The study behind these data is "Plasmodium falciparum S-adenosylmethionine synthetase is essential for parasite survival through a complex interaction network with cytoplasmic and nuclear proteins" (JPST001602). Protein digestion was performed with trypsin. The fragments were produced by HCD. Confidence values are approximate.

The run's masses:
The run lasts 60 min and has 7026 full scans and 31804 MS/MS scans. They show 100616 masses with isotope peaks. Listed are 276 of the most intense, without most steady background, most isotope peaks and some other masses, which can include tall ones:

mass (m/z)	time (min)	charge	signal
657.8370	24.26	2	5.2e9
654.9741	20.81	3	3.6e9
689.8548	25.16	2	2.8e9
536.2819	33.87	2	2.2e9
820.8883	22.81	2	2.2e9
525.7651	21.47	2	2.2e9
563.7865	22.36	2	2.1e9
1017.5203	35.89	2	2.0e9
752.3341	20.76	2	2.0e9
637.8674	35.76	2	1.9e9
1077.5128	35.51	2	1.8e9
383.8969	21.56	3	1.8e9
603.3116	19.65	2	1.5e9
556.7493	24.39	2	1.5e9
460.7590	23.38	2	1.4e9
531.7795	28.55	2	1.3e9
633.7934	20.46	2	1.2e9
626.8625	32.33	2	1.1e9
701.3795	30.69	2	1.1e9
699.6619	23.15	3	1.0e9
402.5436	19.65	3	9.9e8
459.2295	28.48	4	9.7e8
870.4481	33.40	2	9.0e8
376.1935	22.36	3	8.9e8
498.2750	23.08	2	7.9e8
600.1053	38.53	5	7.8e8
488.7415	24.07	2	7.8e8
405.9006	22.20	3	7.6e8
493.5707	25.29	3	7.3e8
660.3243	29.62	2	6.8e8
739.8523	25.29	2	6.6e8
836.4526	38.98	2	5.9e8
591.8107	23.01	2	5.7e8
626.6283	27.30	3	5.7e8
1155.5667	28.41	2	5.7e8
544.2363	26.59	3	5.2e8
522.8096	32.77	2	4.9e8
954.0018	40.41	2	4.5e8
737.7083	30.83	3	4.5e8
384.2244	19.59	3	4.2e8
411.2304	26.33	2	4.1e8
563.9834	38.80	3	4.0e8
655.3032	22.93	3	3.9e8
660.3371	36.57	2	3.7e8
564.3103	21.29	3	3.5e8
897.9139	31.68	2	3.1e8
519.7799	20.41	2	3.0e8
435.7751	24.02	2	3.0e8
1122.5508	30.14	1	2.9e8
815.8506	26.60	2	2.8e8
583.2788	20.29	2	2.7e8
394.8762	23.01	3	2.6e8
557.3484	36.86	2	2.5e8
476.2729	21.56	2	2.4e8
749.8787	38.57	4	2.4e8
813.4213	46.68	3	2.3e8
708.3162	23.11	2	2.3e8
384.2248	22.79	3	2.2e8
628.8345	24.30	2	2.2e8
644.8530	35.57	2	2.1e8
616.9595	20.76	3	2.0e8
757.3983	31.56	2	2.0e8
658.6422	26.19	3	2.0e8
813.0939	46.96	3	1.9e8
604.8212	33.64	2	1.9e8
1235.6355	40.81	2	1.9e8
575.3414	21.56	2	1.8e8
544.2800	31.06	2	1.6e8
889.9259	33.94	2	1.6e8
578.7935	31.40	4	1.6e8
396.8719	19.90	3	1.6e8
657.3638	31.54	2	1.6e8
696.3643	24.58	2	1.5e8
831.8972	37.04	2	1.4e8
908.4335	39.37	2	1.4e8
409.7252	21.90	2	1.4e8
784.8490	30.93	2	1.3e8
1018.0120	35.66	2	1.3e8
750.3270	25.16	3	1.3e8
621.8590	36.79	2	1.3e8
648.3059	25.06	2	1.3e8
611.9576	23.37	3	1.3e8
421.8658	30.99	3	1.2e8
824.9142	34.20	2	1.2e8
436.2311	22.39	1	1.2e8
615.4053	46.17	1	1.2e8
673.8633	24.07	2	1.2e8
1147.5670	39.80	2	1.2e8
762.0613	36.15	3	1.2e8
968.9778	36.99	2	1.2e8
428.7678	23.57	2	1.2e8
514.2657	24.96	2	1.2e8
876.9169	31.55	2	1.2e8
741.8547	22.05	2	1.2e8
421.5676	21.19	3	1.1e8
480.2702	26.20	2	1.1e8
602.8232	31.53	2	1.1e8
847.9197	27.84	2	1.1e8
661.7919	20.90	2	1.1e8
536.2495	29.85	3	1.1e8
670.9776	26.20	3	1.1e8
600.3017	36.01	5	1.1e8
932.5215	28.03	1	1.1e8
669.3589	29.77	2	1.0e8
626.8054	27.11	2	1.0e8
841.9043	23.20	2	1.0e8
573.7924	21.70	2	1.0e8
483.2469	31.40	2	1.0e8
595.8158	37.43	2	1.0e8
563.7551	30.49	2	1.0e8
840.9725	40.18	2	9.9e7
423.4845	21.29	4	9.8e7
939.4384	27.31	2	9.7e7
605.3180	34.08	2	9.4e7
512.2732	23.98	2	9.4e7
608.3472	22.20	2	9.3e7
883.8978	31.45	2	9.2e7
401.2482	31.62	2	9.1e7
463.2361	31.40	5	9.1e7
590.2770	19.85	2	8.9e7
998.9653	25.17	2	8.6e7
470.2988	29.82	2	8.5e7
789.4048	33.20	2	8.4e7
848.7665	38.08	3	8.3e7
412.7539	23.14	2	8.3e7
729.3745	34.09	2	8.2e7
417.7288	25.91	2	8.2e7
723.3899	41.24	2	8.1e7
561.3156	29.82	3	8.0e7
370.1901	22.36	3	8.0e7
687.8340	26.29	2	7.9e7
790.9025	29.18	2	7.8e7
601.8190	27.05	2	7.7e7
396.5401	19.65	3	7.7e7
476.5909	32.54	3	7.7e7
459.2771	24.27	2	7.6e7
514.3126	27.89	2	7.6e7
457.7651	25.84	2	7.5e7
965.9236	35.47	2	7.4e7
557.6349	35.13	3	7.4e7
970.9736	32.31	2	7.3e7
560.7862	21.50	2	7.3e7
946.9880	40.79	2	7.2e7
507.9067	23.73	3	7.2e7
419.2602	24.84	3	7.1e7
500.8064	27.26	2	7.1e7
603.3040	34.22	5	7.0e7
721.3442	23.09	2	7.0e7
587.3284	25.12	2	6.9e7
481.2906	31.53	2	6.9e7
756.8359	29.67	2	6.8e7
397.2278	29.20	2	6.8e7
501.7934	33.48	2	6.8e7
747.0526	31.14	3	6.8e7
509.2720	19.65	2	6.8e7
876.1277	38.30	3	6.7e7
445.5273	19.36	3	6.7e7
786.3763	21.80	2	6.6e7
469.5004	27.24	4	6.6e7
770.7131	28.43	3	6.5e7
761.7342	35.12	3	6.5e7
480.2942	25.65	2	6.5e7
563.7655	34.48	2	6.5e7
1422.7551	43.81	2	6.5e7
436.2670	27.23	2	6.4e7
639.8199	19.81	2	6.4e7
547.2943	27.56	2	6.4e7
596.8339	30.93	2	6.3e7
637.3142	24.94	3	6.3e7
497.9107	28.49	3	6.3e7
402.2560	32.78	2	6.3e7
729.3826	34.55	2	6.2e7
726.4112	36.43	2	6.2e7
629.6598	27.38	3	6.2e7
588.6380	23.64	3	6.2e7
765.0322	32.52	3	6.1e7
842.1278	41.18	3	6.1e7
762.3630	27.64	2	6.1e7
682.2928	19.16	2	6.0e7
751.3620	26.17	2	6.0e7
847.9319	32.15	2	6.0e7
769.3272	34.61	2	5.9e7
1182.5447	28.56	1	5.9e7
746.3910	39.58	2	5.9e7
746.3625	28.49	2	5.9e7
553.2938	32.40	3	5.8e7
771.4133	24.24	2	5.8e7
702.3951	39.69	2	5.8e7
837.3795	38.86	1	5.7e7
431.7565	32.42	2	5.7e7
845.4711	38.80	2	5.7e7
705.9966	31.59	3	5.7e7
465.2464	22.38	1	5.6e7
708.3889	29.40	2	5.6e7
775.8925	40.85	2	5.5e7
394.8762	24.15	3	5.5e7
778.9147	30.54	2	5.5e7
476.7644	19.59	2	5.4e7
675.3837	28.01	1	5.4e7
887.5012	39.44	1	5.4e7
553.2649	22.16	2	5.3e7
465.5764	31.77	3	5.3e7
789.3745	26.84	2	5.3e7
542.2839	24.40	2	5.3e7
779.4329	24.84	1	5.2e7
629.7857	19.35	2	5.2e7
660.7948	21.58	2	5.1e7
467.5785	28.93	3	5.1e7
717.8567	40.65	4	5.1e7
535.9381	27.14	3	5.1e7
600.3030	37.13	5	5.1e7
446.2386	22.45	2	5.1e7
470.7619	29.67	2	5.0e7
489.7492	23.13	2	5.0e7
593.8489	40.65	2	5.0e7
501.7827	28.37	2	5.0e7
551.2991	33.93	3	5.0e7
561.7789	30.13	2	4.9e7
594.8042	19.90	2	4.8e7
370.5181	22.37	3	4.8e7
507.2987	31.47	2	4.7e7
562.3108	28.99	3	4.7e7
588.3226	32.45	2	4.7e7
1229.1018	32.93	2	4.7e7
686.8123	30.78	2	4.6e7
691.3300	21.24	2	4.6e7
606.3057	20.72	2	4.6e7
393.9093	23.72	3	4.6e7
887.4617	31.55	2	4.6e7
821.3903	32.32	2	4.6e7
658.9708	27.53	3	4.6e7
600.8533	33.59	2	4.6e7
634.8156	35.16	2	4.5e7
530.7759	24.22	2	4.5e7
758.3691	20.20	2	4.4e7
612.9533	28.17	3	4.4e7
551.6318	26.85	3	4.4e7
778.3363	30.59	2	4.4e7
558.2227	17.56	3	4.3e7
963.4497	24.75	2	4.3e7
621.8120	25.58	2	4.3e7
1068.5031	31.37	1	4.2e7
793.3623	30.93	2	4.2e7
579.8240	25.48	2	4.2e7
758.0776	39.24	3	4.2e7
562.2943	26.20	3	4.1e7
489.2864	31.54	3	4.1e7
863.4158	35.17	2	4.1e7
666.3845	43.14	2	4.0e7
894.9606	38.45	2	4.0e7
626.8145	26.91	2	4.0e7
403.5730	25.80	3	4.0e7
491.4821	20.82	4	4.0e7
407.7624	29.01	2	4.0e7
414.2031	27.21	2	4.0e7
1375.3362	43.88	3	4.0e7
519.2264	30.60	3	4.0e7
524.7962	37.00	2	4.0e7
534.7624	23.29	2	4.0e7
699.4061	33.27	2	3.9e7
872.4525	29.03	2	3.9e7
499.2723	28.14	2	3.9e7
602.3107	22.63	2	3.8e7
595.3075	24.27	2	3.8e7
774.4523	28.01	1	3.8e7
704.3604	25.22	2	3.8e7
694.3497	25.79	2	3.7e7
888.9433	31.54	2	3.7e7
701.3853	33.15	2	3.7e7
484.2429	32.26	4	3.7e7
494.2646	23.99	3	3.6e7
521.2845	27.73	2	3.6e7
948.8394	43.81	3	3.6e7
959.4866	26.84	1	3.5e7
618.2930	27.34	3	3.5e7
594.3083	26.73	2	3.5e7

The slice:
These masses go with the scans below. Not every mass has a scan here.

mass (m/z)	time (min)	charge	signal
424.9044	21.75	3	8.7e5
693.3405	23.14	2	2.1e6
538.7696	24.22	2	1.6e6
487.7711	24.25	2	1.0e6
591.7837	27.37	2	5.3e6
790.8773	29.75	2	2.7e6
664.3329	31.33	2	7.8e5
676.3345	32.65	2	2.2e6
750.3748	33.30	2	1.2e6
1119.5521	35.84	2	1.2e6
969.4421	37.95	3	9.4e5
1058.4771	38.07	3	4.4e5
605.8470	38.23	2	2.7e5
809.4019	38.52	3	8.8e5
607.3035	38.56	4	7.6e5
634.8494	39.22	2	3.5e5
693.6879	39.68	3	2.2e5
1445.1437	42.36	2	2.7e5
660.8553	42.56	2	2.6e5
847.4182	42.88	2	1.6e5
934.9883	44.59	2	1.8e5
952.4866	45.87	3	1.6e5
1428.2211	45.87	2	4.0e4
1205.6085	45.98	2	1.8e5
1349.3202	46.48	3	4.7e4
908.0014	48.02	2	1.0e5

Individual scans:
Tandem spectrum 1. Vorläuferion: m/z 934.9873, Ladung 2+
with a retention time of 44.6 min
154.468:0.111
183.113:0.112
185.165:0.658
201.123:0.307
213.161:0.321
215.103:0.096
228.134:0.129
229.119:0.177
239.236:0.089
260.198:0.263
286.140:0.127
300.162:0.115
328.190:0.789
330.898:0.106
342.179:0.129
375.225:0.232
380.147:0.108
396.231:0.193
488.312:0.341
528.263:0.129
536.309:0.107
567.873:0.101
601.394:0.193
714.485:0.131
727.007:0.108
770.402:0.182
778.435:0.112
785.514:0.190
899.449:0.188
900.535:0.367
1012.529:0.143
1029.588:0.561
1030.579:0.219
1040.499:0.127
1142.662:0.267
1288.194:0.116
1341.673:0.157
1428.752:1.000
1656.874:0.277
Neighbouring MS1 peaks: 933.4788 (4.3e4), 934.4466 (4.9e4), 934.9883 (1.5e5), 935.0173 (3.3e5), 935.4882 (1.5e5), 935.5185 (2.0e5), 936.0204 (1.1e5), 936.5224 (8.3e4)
Match: IGGNVSTDLLEFSLEFK
Probability correct: 99%
Ions assigned: 536.309 (y4), 770.402 (y6), 899.449 (y7), 1012.529 (y8), 1341.673 (y11), 1428.752 (y12), 228.134 (b3), 342.179 (b4)

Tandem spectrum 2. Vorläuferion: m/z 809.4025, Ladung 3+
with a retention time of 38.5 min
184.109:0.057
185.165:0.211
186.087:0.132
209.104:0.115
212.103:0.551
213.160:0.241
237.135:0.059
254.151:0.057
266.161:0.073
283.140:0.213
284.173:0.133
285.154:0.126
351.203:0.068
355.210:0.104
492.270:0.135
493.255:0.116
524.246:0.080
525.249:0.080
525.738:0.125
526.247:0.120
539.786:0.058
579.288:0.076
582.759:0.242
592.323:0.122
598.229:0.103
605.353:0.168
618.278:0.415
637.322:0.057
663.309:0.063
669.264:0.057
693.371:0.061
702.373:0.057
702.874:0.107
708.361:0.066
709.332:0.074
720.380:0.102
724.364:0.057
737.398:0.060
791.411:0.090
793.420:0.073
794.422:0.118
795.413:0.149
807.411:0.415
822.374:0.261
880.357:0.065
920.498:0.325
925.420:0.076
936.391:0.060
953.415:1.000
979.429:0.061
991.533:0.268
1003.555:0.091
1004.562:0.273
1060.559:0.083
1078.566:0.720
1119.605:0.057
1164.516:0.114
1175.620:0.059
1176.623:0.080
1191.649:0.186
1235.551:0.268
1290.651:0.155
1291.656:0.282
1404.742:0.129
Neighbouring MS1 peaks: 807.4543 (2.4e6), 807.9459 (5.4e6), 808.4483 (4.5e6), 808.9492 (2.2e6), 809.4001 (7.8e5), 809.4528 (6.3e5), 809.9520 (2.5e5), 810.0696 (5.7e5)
Match: FLEELNNM[Oxidation]NNISFDIINEIK
Probability correct: 60%
Competing matches: other 40%
Ions assigned: 991.533 (y8), 1078.566 (y9), 539.786 (y9^2+), 1191.649 (y10), 1060.559 (y9-18)

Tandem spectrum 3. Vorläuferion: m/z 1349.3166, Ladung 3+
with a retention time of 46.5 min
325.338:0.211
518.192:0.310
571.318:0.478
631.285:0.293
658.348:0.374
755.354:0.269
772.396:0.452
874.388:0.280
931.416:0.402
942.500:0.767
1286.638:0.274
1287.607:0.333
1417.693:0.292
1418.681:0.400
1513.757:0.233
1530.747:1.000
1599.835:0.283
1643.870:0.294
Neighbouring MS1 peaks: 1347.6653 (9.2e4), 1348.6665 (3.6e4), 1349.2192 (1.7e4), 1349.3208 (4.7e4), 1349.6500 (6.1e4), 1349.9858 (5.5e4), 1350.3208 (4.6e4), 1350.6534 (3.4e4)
Match: TDDWISNVEELNLSDTDEVNLILMDTQGLNSPNVNK
Probability correct: 90%
Ions assigned: 571.318 (y5), 658.348 (y6), 772.396 (y7), 942.500 (y9), 1286.638 (y12), 1417.693 (y13), 1530.747 (y14), 1643.870 (y15), 518.192 (b4), 631.285 (b5), 931.416 (b8), 755.354 (y7-17), 1513.757 (y14-17)

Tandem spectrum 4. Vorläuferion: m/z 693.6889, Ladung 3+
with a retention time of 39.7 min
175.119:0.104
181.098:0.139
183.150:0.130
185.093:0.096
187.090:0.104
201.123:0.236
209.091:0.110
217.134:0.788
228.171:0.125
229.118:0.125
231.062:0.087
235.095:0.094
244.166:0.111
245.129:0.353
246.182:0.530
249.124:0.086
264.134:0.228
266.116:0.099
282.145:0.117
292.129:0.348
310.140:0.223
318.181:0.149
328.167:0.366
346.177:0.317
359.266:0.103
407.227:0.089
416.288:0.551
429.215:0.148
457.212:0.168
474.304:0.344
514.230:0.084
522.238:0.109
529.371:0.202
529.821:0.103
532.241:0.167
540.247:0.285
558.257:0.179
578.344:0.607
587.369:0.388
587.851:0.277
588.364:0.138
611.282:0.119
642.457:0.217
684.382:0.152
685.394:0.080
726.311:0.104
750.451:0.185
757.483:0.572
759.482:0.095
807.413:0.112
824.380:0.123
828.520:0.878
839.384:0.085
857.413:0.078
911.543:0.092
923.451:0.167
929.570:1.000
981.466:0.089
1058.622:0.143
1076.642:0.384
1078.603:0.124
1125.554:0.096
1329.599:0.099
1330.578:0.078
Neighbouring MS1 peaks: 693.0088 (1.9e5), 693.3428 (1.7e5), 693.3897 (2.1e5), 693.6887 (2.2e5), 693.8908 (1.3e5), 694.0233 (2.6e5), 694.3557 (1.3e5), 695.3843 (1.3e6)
Match: DDITLHEVYNEYISVLR
Probability correct: 75%
Competing matches: other 25%
Ions assigned: 175.119 (y1), 474.304 (y4), 750.451 (y6), 231.062 (b2), 824.380 (b7), 923.451 (b8), 1329.599 (b11)

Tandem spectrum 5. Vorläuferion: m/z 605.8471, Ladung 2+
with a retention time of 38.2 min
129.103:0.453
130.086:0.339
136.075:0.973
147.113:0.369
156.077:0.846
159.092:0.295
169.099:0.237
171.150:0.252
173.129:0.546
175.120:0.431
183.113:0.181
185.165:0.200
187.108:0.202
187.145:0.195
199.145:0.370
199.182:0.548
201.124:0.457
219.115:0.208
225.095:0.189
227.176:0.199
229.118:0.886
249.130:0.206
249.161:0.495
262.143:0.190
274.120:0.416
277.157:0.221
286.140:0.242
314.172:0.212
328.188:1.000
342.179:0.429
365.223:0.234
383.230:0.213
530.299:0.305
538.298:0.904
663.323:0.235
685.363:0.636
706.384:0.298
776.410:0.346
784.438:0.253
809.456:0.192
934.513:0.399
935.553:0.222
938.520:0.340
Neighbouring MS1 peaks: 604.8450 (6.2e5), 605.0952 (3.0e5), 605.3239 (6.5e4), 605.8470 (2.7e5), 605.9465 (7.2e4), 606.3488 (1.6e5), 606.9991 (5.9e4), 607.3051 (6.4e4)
Match: LDVVVFPVSVH
Probability correct: 99%
Ions assigned: 156.077 (y1), 342.179 (y3), 538.298 (y5), 685.363 (y6), 784.438 (y7), 229.118 (b2), 328.188 (b3), 201.124 (a2), 314.172 (internal DVV), 383.230 (internal PVSV)

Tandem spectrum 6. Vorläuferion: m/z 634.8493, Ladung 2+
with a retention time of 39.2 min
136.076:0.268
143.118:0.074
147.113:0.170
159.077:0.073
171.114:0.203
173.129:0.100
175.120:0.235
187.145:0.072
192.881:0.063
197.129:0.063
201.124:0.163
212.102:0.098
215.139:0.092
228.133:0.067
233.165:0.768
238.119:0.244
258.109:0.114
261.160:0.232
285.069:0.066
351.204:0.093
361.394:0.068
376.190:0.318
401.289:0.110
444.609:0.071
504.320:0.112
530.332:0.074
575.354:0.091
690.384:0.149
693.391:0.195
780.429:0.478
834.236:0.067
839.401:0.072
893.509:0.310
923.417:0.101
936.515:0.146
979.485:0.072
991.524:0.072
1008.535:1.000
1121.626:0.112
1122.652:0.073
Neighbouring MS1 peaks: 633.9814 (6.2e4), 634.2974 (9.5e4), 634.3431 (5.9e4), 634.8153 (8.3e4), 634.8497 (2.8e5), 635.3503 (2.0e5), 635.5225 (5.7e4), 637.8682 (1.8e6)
Match: FLDLSYEILR
Probability correct: 99%
Ions assigned: 175.120 (y1), 401.289 (y3), 530.332 (y4), 693.391 (y5), 780.429 (y6), 893.509 (y7), 1008.535 (y8), 1121.626 (y9), 261.160 (b2), 376.190 (b3), 233.165 (a2), 173.129 (internal LS-28), 201.124 (internal LS), 136.076 (Y immonium)

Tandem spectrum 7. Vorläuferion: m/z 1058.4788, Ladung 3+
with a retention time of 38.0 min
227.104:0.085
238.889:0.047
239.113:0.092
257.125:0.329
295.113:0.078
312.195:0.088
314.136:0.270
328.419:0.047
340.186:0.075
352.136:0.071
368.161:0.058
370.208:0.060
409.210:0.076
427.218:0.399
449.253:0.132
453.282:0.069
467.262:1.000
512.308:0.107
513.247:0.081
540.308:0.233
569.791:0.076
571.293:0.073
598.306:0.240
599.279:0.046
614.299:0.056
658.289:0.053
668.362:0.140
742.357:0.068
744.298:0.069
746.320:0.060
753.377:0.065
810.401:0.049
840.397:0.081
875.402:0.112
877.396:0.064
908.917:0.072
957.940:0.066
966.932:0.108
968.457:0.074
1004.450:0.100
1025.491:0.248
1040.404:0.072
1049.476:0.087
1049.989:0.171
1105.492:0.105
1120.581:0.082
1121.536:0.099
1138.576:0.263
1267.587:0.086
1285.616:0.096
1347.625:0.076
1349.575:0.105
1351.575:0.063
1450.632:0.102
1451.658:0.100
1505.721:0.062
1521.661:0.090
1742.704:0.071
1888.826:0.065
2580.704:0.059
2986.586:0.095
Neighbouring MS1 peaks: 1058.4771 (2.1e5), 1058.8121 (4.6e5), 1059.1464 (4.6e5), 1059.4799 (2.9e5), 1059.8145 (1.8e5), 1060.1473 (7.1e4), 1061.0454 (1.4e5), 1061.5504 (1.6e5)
Match: SPELIGAGDQGIM[Oxidation]FGYATDETENYMPLTH
Probability correct: 99%
Ions assigned: 257.125 (y2), 370.208 (y3), 467.262 (y4), 598.306 (y5), 875.402 (y7), 1004.450 (y8), 1105.492 (y9), 1349.575 (y11), 1450.632 (y12), 1521.661 (y13), 1888.826 (y16), 314.136 (b3), 427.218 (b4), 540.308 (b5), 668.362 (b7), 840.397 (b9), 968.457 (b10), 1025.491 (b11), 1138.576 (b12), 1285.616 (b13), 239.113 (y2-18), 449.253 (y4-18), 409.210 (b4-18), 1120.581 (b12-18), 1121.536 (b12-17), 1267.587 (b13-18), 512.308 (a5), 227.104 (internal PE), 295.113 (internal M[Oxidation]F), 312.195 (internal PLT), 340.186 (internal PEL), 368.161 (internal FGY)

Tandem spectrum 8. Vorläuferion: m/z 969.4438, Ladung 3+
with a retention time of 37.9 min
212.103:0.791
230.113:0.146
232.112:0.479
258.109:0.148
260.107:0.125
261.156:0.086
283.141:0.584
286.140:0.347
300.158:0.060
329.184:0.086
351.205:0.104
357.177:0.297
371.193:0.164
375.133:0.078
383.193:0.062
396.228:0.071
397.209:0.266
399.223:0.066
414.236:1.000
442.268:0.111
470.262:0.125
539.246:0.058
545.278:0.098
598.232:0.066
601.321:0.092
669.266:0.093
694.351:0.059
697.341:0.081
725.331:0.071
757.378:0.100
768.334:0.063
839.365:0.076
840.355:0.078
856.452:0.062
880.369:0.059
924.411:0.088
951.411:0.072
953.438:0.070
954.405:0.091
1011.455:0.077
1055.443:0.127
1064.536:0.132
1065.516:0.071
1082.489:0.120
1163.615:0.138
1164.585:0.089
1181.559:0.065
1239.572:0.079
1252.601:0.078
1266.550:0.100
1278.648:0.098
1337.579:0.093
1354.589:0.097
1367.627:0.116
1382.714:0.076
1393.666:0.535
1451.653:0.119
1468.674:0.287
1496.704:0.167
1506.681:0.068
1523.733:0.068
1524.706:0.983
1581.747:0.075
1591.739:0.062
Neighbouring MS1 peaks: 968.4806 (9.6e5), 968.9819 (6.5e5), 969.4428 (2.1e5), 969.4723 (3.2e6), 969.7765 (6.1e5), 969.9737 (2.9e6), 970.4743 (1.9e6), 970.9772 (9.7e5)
Match: C[Carbamidomethyl]VDC[Carbamidomethyl]DNEPVLLHTEATVIDWYDNK
Probability correct: 90%
Ions assigned: 261.156 (y2), 539.246 (y4), 725.331 (y5), 840.355 (y6), 953.438 (y7), 1591.739 (y13), 260.107 (b2), 375.133 (b3), 768.334 (b13-18^2+), 1082.489 (b19-18^2+), 232.112 (a2)

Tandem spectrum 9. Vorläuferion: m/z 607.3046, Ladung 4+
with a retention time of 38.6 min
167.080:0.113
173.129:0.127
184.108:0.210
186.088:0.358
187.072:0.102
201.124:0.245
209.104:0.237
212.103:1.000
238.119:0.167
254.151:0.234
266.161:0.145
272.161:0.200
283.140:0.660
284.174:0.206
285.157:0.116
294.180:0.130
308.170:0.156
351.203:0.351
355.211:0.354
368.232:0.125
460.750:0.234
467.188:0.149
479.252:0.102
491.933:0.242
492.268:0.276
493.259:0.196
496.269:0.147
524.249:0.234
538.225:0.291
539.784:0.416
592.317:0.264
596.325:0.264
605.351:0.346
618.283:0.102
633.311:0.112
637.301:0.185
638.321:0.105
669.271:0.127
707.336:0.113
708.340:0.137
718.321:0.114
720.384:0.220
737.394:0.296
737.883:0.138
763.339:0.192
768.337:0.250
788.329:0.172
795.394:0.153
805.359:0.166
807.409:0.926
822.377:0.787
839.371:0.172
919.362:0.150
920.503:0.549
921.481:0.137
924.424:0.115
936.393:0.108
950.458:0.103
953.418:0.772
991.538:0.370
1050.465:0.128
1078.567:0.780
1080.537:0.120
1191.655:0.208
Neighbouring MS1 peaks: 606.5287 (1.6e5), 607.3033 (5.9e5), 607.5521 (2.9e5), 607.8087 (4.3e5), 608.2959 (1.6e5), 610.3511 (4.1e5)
Match: FLEELNNM[Oxidation]NNISFDIINEIK
Probability correct: 60%
Competing matches: other 40%
Ions assigned: 991.538 (y8), 496.269 (y8^2+), 1078.567 (y9), 539.784 (y9^2+), 1191.655 (y10), 596.325 (y10^2+)

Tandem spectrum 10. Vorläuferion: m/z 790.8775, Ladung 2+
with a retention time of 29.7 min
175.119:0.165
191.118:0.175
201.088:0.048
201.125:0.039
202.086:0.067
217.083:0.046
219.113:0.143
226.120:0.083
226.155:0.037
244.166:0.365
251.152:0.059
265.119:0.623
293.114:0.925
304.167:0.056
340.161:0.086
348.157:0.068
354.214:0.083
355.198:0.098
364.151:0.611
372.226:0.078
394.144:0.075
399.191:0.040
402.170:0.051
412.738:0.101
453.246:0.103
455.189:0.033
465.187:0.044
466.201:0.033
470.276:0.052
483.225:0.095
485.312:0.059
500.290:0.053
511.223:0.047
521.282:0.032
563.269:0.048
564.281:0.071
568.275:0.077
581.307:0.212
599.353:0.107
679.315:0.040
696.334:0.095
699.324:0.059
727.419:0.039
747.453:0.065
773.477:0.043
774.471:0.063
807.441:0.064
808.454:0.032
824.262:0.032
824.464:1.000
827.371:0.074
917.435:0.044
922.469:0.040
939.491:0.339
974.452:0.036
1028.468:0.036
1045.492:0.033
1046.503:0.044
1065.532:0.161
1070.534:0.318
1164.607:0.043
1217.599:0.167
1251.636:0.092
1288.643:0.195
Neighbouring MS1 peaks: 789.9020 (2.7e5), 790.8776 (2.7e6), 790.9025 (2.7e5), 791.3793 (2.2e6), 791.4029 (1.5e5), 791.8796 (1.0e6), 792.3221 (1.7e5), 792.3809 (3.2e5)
Match: YEAFMDPQNLQPK
Probability correct: 99%
Ions assigned: 244.166 (y2), 372.226 (y3), 485.312 (y4), 599.353 (y5), 727.419 (y6), 824.464 (y7), 412.738 (y7^2+), 939.491 (y8), 1070.534 (y9), 1217.599 (y10), 1288.643 (y11), 293.114 (b2), 364.151 (b3), 511.223 (b4), 226.155 (y2-18), 354.214 (y3-18), 355.198 (y3-17), 807.441 (y7-17), 922.469 (y8-17), 265.119 (a2), 483.225 (a4), 191.118 (internal AF-28), 201.088 (internal EA), 219.113 (internal AF), 226.120 (internal PQ), 340.161 (internal PQN), 348.157 (internal EAF), 394.144 (internal FMD), 453.246 (internal PQNL), 455.189 (internal DPQN), 581.307 (internal PQNLQ)
Likely also present: ESISVSSEQLAQFR [z=2] - 175.119 (y1), 217.083 (b2), 521.282 (y4), 1065.532 (y9), 1164.607 (y10), 1251.636 (y11)

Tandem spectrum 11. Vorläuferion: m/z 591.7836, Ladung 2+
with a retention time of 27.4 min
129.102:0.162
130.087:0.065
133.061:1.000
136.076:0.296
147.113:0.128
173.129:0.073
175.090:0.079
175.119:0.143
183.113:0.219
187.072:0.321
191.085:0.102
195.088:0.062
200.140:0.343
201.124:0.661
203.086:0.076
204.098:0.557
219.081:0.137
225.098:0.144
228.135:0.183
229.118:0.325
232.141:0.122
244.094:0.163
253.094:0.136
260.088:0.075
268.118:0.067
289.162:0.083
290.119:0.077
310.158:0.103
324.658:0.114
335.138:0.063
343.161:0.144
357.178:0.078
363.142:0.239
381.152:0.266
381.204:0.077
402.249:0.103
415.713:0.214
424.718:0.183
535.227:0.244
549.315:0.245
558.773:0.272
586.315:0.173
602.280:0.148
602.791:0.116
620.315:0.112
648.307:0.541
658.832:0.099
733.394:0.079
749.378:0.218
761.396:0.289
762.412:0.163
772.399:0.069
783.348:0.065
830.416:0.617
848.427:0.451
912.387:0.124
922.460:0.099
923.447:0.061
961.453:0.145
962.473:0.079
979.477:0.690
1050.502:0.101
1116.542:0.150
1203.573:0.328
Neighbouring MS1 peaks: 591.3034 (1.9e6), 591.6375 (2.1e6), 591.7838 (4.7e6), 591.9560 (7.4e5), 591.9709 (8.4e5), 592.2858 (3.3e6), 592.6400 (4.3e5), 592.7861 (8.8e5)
Match: HDQPGLLSMAN
Probability correct: 99%
Ions assigned: 133.061 (y1), 204.098 (y2), 335.138 (y3), 253.094 (b2), 381.152 (b3), 535.227 (b5), 268.118 (b5^2+), 648.307 (b6), 324.658 (b6^2+), 761.396 (b7), 381.204 (b7^2+), 848.427 (b8), 424.718 (b8^2+), 979.477 (b9), 1050.502 (b10), 187.072 (y2-17), 363.142 (b3-18), 830.416 (b8-18), 415.713 (b8-18^2+), 961.453 (b9-18), 225.098 (a2), 620.315 (a6), 173.129 (internal LS-28), 175.090 (internal MA-28), 183.113 (internal LS-18), 191.085 (internal SM-28), 201.124 (internal LS), 203.086 (internal MA), 219.081 (internal SM), 244.094 (internal DQ), 290.119 (internal SMA)

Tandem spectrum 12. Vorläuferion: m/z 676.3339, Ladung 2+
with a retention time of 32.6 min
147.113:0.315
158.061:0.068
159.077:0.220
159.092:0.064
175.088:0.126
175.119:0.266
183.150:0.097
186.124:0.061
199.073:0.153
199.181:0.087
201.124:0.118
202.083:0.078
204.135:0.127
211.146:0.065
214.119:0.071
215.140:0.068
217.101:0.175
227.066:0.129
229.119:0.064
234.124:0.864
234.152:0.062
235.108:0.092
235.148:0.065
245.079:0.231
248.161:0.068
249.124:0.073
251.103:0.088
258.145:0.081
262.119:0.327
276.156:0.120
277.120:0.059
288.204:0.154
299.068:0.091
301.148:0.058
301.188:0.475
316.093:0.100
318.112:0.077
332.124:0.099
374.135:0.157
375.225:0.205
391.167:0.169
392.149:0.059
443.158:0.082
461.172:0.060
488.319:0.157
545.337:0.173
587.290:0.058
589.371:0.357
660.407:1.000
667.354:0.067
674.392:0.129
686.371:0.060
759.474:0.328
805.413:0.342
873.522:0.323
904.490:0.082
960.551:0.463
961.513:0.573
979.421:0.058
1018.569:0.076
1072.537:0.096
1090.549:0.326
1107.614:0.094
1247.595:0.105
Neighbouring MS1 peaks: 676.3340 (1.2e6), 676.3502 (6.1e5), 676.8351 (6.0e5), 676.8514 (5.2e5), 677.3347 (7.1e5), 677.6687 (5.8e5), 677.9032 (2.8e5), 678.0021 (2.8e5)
Match: NFEGVMEGIVEK
Probability correct: 99%
Ions assigned: 147.113 (y1), 276.156 (y2), 375.225 (y3), 545.337 (y5), 805.413 (y7), 904.490 (y8), 961.513 (y9), 1090.549 (y10), 262.119 (b2), 391.167 (b3), 258.145 (y2-18), 1072.537 (y10-18), 374.135 (b3-17), 234.124 (a2), 318.112 (internal MEG)
Likely also present: EDFSNVATSIIR [z=2] - 175.119 (y1), 245.079 (b2), 288.204 (y2), 392.149 (b3), 488.319 (y4), 589.371 (y5), 660.407 (y6), 759.474 (y7), 873.522 (y8), 960.551 (y9), 1107.614 (y10)

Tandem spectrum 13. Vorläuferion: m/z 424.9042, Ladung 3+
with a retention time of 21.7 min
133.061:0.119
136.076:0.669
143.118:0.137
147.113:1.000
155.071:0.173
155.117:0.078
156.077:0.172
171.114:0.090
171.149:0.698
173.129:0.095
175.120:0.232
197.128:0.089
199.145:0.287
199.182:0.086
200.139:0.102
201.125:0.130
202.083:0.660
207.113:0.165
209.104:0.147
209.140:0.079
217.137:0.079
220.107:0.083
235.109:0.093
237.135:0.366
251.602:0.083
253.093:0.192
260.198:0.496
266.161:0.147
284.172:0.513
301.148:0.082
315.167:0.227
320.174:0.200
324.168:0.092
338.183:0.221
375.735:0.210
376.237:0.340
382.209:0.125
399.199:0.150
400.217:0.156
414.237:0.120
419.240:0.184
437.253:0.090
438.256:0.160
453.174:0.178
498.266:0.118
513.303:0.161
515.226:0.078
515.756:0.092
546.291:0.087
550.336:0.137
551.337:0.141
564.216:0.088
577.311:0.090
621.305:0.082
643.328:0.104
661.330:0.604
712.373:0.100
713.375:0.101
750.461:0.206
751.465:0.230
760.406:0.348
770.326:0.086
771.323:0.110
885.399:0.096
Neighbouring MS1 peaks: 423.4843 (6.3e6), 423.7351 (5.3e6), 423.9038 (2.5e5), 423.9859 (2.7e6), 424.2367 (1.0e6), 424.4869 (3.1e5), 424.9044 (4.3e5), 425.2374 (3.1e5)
Match: VVSNIVYVDHK
Probability correct: 99%
Ions assigned: 147.113 (y1), 284.172 (y2), 399.199 (y3), 498.266 (y4), 661.330 (y5), 760.406 (y6), 199.145 (b2), 400.217 (b4), 513.303 (b5), 266.161 (y2-18), 643.328 (y5-18), 382.209 (b4-18), 171.149 (a2), 301.148 (internal VSN), 315.167 (internal SNI), 414.237 (internal VSNI), 515.226 (internal YVDH), 136.076 (Y immonium)

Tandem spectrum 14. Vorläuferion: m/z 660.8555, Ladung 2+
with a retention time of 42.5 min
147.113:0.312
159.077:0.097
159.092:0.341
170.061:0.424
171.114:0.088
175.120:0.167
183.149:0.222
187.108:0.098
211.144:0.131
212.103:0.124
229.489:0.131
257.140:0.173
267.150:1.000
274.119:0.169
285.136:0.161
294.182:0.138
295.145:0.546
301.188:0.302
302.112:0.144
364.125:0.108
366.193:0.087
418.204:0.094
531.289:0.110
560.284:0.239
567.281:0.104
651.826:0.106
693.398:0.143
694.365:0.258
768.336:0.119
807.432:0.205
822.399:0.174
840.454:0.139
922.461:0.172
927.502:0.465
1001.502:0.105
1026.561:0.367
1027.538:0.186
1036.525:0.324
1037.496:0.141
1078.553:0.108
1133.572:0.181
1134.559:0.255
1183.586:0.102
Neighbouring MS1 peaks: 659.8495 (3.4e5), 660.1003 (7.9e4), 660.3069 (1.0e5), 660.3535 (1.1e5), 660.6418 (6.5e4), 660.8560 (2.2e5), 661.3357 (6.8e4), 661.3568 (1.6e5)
Match: FFVSFFNTALK
Probability correct: 99%
Ions assigned: 147.113 (y1), 693.398 (y6), 840.454 (y7), 927.502 (y8), 1026.561 (y9), 295.145 (b2), 267.150 (a2)

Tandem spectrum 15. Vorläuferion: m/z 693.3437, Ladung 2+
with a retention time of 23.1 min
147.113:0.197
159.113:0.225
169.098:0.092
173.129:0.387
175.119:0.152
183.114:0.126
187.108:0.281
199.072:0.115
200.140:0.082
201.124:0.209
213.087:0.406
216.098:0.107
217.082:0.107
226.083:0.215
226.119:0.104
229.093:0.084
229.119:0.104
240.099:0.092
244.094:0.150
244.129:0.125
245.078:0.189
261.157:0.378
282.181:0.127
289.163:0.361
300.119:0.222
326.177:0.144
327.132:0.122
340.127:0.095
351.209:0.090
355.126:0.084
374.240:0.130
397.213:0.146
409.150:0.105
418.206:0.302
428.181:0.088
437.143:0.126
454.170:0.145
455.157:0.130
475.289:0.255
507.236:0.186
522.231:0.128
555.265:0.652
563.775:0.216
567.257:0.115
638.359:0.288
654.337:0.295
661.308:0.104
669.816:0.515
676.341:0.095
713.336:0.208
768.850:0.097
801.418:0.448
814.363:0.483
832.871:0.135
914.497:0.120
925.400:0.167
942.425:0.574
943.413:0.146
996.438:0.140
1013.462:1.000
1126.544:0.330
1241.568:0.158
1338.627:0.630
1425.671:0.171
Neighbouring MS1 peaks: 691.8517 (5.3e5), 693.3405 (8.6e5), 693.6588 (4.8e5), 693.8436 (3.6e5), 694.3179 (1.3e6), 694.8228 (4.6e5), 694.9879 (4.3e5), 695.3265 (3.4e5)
Match: ENNNIYYTINK
Probability correct: 99%
Ions assigned: 147.113 (y1), 261.157 (y2), 374.240 (y3), 475.289 (y4), 638.359 (y5), 801.418 (y6), 914.497 (y7), 244.094 (b2), 244.129 (y2-17), 226.083 (b2-18), 340.127 (b3-18), 454.170 (b4-18), 455.157 (b4-17), 567.257 (b5-18), 216.098 (a2), 428.181 (internal YYT)

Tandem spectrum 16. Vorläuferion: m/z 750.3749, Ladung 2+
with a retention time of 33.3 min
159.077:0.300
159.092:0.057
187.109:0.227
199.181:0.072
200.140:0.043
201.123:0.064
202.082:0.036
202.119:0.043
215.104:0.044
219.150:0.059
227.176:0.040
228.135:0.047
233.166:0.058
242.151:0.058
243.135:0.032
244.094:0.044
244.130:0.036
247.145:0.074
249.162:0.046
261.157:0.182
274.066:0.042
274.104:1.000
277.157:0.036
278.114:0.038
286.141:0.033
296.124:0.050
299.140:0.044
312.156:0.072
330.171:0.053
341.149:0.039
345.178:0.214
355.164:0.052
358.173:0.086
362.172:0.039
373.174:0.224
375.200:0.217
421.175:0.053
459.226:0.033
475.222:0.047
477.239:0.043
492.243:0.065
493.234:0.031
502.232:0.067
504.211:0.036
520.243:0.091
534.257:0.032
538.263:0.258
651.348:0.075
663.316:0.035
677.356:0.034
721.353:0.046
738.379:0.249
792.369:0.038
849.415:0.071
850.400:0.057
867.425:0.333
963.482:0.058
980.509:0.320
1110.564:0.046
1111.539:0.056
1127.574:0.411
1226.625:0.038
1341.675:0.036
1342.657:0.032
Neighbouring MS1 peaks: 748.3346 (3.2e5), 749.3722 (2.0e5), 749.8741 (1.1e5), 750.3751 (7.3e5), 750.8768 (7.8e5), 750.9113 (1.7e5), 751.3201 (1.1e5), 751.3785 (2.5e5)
Match: SADVFIESLYNNK
Probability correct: 99%
Ions assigned: 261.157 (y2), 375.200 (y3), 538.263 (y4), 651.348 (y5), 738.379 (y6), 867.425 (y7), 980.509 (y8), 1127.574 (y9), 1341.675 (y11), 159.077 (b2), 274.104 (b3), 373.174 (b4), 520.243 (b5), 244.130 (y2-17), 358.173 (y3-17), 721.353 (y6-17), 850.400 (y7-17), 963.482 (y8-17), 355.164 (b4-18), 502.232 (b5-18), 345.178 (a4), 187.109 (internal DV-28), 201.123 (internal SL), 215.104 (internal DV), 219.150 (internal VF-28), 243.135 (internal IE), 247.145 (internal VF), 249.162 (internal LY-28), 277.157 (internal LY), 278.114 (internal YN), 286.141 (internal ADV), 362.172 (internal DVF), 477.239 (internal FIES), 493.234 (internal ESLY)

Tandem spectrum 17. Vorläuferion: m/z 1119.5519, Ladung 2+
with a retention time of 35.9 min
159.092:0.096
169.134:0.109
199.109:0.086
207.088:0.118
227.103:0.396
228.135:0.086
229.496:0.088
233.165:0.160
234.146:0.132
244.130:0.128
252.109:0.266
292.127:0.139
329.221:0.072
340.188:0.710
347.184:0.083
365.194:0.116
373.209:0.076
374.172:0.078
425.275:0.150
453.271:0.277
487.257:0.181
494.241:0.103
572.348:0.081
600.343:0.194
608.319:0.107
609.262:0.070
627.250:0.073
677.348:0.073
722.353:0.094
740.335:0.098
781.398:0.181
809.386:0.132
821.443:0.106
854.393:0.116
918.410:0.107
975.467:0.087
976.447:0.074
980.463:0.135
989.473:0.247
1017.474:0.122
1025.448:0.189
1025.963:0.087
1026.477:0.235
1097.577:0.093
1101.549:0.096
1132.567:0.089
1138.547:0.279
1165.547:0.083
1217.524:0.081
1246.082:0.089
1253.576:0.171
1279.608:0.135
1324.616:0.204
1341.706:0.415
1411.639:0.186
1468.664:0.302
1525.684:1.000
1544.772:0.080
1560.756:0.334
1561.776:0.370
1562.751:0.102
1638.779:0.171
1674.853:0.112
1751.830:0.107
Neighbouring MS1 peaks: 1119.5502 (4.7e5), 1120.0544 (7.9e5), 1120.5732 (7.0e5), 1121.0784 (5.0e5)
Match: IFPELIGGSADLSESNC[Carbamidomethyl]TSLK
Probability correct: 98%
Ions assigned: 722.353 (y6), 809.386 (y7), 1025.448 (y9), 1138.547 (y10), 1253.576 (y11), 1324.616 (y12), 1411.639 (y13), 1468.664 (y14), 1525.684 (y15), 1638.779 (y16), 989.473 (y19^2+), 487.257 (b4), 600.343 (b5), 329.221 (y3-18), 980.463 (y19-18^2+), 233.165 (a2), 572.348 (a5), 228.135 (internal IGG), 340.188 (internal PEL), 374.172 (internal FPE), 453.271 (internal PELI)

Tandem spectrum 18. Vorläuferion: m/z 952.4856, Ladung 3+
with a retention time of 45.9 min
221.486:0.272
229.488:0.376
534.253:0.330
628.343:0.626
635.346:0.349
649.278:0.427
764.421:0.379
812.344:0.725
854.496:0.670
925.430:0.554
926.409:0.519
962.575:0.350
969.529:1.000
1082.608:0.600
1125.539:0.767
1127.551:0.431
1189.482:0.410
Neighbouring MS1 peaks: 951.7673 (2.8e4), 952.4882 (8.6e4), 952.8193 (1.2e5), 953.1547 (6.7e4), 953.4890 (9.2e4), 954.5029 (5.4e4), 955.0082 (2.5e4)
Match: RTELQLIDITEDGFVSLLYDNGDTK
Probability correct: 90%
Ions assigned: 534.253 (y5), 649.278 (y6), 812.344 (y7), 925.430 (y8), 1125.539 (y10), 628.343 (b5), 854.496 (b7), 969.529 (b8), 1082.608 (b9)

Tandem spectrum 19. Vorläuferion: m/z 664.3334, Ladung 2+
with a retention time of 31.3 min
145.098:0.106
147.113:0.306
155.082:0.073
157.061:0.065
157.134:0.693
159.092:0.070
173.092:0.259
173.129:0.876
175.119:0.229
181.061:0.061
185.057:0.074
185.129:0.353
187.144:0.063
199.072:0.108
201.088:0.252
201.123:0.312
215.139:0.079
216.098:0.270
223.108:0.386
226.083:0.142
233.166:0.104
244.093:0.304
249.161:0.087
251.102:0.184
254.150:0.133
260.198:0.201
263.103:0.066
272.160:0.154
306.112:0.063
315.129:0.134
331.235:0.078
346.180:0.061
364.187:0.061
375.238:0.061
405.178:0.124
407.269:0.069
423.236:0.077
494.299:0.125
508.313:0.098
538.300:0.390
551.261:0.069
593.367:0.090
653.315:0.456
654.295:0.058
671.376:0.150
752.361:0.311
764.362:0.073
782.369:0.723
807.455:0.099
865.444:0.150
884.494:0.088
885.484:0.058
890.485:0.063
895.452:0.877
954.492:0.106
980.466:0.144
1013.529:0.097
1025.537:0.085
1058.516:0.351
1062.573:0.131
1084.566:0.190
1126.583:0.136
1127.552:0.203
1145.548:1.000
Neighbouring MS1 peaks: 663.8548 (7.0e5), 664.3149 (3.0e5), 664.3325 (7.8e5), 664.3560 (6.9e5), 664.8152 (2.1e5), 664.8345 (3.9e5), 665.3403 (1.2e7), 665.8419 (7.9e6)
Match: NEAENVYTFLK
Probability correct: 99%
Ions assigned: 147.113 (y1), 260.198 (y2), 407.269 (y3), 508.313 (y4), 671.376 (y5), 884.494 (y7), 1013.529 (y8), 1084.566 (y9), 244.093 (b2), 315.129 (b3), 226.083 (b2-18), 216.098 (a2)
Likely also present: TVTAM[Oxidation]DVVYALK [z=2] - 201.123 (b2), 331.235 (y3), 494.299 (y4), 593.367 (y5), 954.492 (y8), 1025.537 (y9), 1126.583 (y10)

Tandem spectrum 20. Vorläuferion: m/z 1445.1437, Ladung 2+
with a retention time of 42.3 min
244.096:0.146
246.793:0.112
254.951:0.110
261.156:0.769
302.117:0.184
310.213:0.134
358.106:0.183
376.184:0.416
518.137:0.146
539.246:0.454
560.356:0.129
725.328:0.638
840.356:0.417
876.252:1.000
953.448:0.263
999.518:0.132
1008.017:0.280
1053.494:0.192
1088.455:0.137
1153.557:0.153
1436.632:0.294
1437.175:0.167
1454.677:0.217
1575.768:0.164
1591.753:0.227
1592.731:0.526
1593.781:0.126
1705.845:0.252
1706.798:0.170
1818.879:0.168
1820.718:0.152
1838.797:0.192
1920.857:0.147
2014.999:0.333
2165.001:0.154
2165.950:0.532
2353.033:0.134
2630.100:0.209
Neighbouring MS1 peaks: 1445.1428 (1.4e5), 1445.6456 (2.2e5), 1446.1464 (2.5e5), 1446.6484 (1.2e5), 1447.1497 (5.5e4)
Relative to scan 8, this peptide measures about 17.04 Da lighter. The peaks in common include scan 8's y2, y4, y5, y6, y7 and y13. Moved by the same mass: that scan's b3 to 358.106.
Match: C[Pyro-carbamidomethyl]VDC[Carbamidomethyl]DNEPVLLHTEATVIDWYDNK
Probability correct: 70%
Competing matches: other 30%
Ions assigned: 261.156 (y2), 376.184 (y3), 539.246 (y4), 725.328 (y5), 840.356 (y6), 953.448 (y7), 1153.557 (y9), 1454.677 (y12), 1591.753 (y13), 358.106 (b3), 518.137 (b4), 876.252 (b7), 1436.632 (prec-17^2+), 244.096 (internal NE), 302.117 (internal DW), 310.213 (internal PVL), 560.356 (internal PVLLH)

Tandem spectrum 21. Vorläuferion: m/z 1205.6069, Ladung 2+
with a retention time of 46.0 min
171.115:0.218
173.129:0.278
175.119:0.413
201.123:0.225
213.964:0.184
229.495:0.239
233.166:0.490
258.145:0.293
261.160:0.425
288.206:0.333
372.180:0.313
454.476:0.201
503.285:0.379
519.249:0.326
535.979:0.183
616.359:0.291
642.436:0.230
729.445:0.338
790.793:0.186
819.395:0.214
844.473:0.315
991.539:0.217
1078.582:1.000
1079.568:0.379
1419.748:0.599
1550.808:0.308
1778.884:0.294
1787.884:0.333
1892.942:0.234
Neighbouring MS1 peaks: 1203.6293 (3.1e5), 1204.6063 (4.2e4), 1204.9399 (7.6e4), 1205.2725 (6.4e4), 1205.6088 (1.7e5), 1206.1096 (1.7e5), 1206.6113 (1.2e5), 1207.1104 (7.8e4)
Match: FLEELNNMNNISFDIINEIK
Probability correct: 99%
Ions assigned: 503.285 (y4), 616.359 (y5), 729.445 (y6), 844.473 (y7), 991.539 (y8), 1078.582 (y9), 1419.748 (y12), 1550.808 (y13), 1778.884 (y15), 261.160 (b2), 519.249 (b4), 233.166 (a2), 173.129 (internal IS-28), 201.123 (internal IS), 372.180 (internal LEE)

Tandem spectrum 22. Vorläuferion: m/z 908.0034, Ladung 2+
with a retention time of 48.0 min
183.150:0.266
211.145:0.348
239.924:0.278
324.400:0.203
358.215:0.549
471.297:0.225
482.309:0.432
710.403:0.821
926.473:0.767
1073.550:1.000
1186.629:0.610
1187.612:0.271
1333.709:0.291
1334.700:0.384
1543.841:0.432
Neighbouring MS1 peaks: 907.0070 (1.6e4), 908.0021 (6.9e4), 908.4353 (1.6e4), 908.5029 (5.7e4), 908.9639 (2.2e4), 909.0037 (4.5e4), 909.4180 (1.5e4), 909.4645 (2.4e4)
Match: SALPLFLFSEPMPPLR
Probability correct: 90%
Ions assigned: 482.309 (y4), 710.403 (y6), 926.473 (y8), 1073.550 (y9), 1186.629 (y10), 1543.841 (y13), 1333.709 (b12), 183.150 (internal LP-28), 211.145 (internal LP), 358.215 (internal PLF), 471.297 (internal LPLF)

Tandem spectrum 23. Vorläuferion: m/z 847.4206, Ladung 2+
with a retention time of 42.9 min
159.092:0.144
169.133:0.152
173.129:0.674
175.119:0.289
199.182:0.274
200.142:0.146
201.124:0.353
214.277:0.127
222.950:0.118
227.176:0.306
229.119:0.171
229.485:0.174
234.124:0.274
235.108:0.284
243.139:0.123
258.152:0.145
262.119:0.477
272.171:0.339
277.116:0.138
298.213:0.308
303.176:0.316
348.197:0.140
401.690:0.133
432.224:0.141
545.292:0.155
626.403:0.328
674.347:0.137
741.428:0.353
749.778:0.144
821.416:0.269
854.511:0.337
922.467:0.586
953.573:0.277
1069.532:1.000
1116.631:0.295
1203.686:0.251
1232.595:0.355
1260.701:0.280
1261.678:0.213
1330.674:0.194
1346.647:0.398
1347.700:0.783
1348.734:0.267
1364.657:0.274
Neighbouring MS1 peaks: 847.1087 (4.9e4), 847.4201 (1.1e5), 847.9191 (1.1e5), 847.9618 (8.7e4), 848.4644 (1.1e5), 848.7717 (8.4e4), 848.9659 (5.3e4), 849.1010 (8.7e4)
Match: SLFNYFTFEIEQR
Probability correct: 99%
Ions assigned: 175.119 (y1), 303.176 (y2), 432.224 (y3), 674.347 (y5), 821.416 (y6), 922.467 (y7), 1069.532 (y8), 1232.595 (y9), 1346.647 (y10), 201.124 (b2), 348.197 (b3), 173.129 (a2)
Likely also present: FSISGSYVLDQILPR [z=2] - 235.108 (b2), 272.171 (y2), 626.403 (y5), 741.428 (y6), 854.511 (y7), 953.573 (y8), 1260.701 (y11)

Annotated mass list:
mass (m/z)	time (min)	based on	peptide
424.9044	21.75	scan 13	VVSNIVYVDHK
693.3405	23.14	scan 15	ENNNIYYTINK
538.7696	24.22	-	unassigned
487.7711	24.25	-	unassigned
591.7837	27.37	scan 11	HDQPGLLSMAN
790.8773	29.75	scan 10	YEAFMDPQNLQPK
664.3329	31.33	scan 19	NEAENVYTFLK
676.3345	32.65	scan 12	NFEGVMEGIVEK
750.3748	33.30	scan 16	SADVFIESLYNNK
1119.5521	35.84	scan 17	IFPELIGGSADLSESNC[Carbamidomethyl]TSLK
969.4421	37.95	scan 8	C[Carbamidomethyl]VDC[Carbamidomethyl]DNEPVLLHTEATVIDWYDNK
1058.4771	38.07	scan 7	SPELIGAGDQGIM[Oxidation]FGYATDETENYMPLTH
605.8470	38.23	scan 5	LDVVVFPVSVH
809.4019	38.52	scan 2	FLEELNNM[Oxidation]NNISFDIINEIK (uncertain)
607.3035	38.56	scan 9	FLEELNNM[Oxidation]NNISFDIINEIK (uncertain)
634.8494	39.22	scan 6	FLDLSYEILR
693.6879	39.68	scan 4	DDITLHEVYNEYISVLR (uncertain)
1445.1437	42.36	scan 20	C[Pyro-carbamidomethyl]VDC[Carbamidomethyl]DNEPVLLHTEATVIDWYDNK (uncertain)
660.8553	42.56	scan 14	FFVSFFNTALK
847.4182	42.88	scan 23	SLFNYFTFEIEQR
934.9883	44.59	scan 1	IGGNVSTDLLEFSLEFK
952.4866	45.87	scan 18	RTELQLIDITEDGFVSLLYDNGDTK
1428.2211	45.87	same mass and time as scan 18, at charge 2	RTELQLIDITEDGFVSLLYDNGDTK
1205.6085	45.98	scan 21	FLEELNNMNNISFDIINEIK
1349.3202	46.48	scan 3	TDDWISNVEELNLSDTDEVNLILMDTQGLNSPNVNK
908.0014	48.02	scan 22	SALPLFLFSEPMPPLR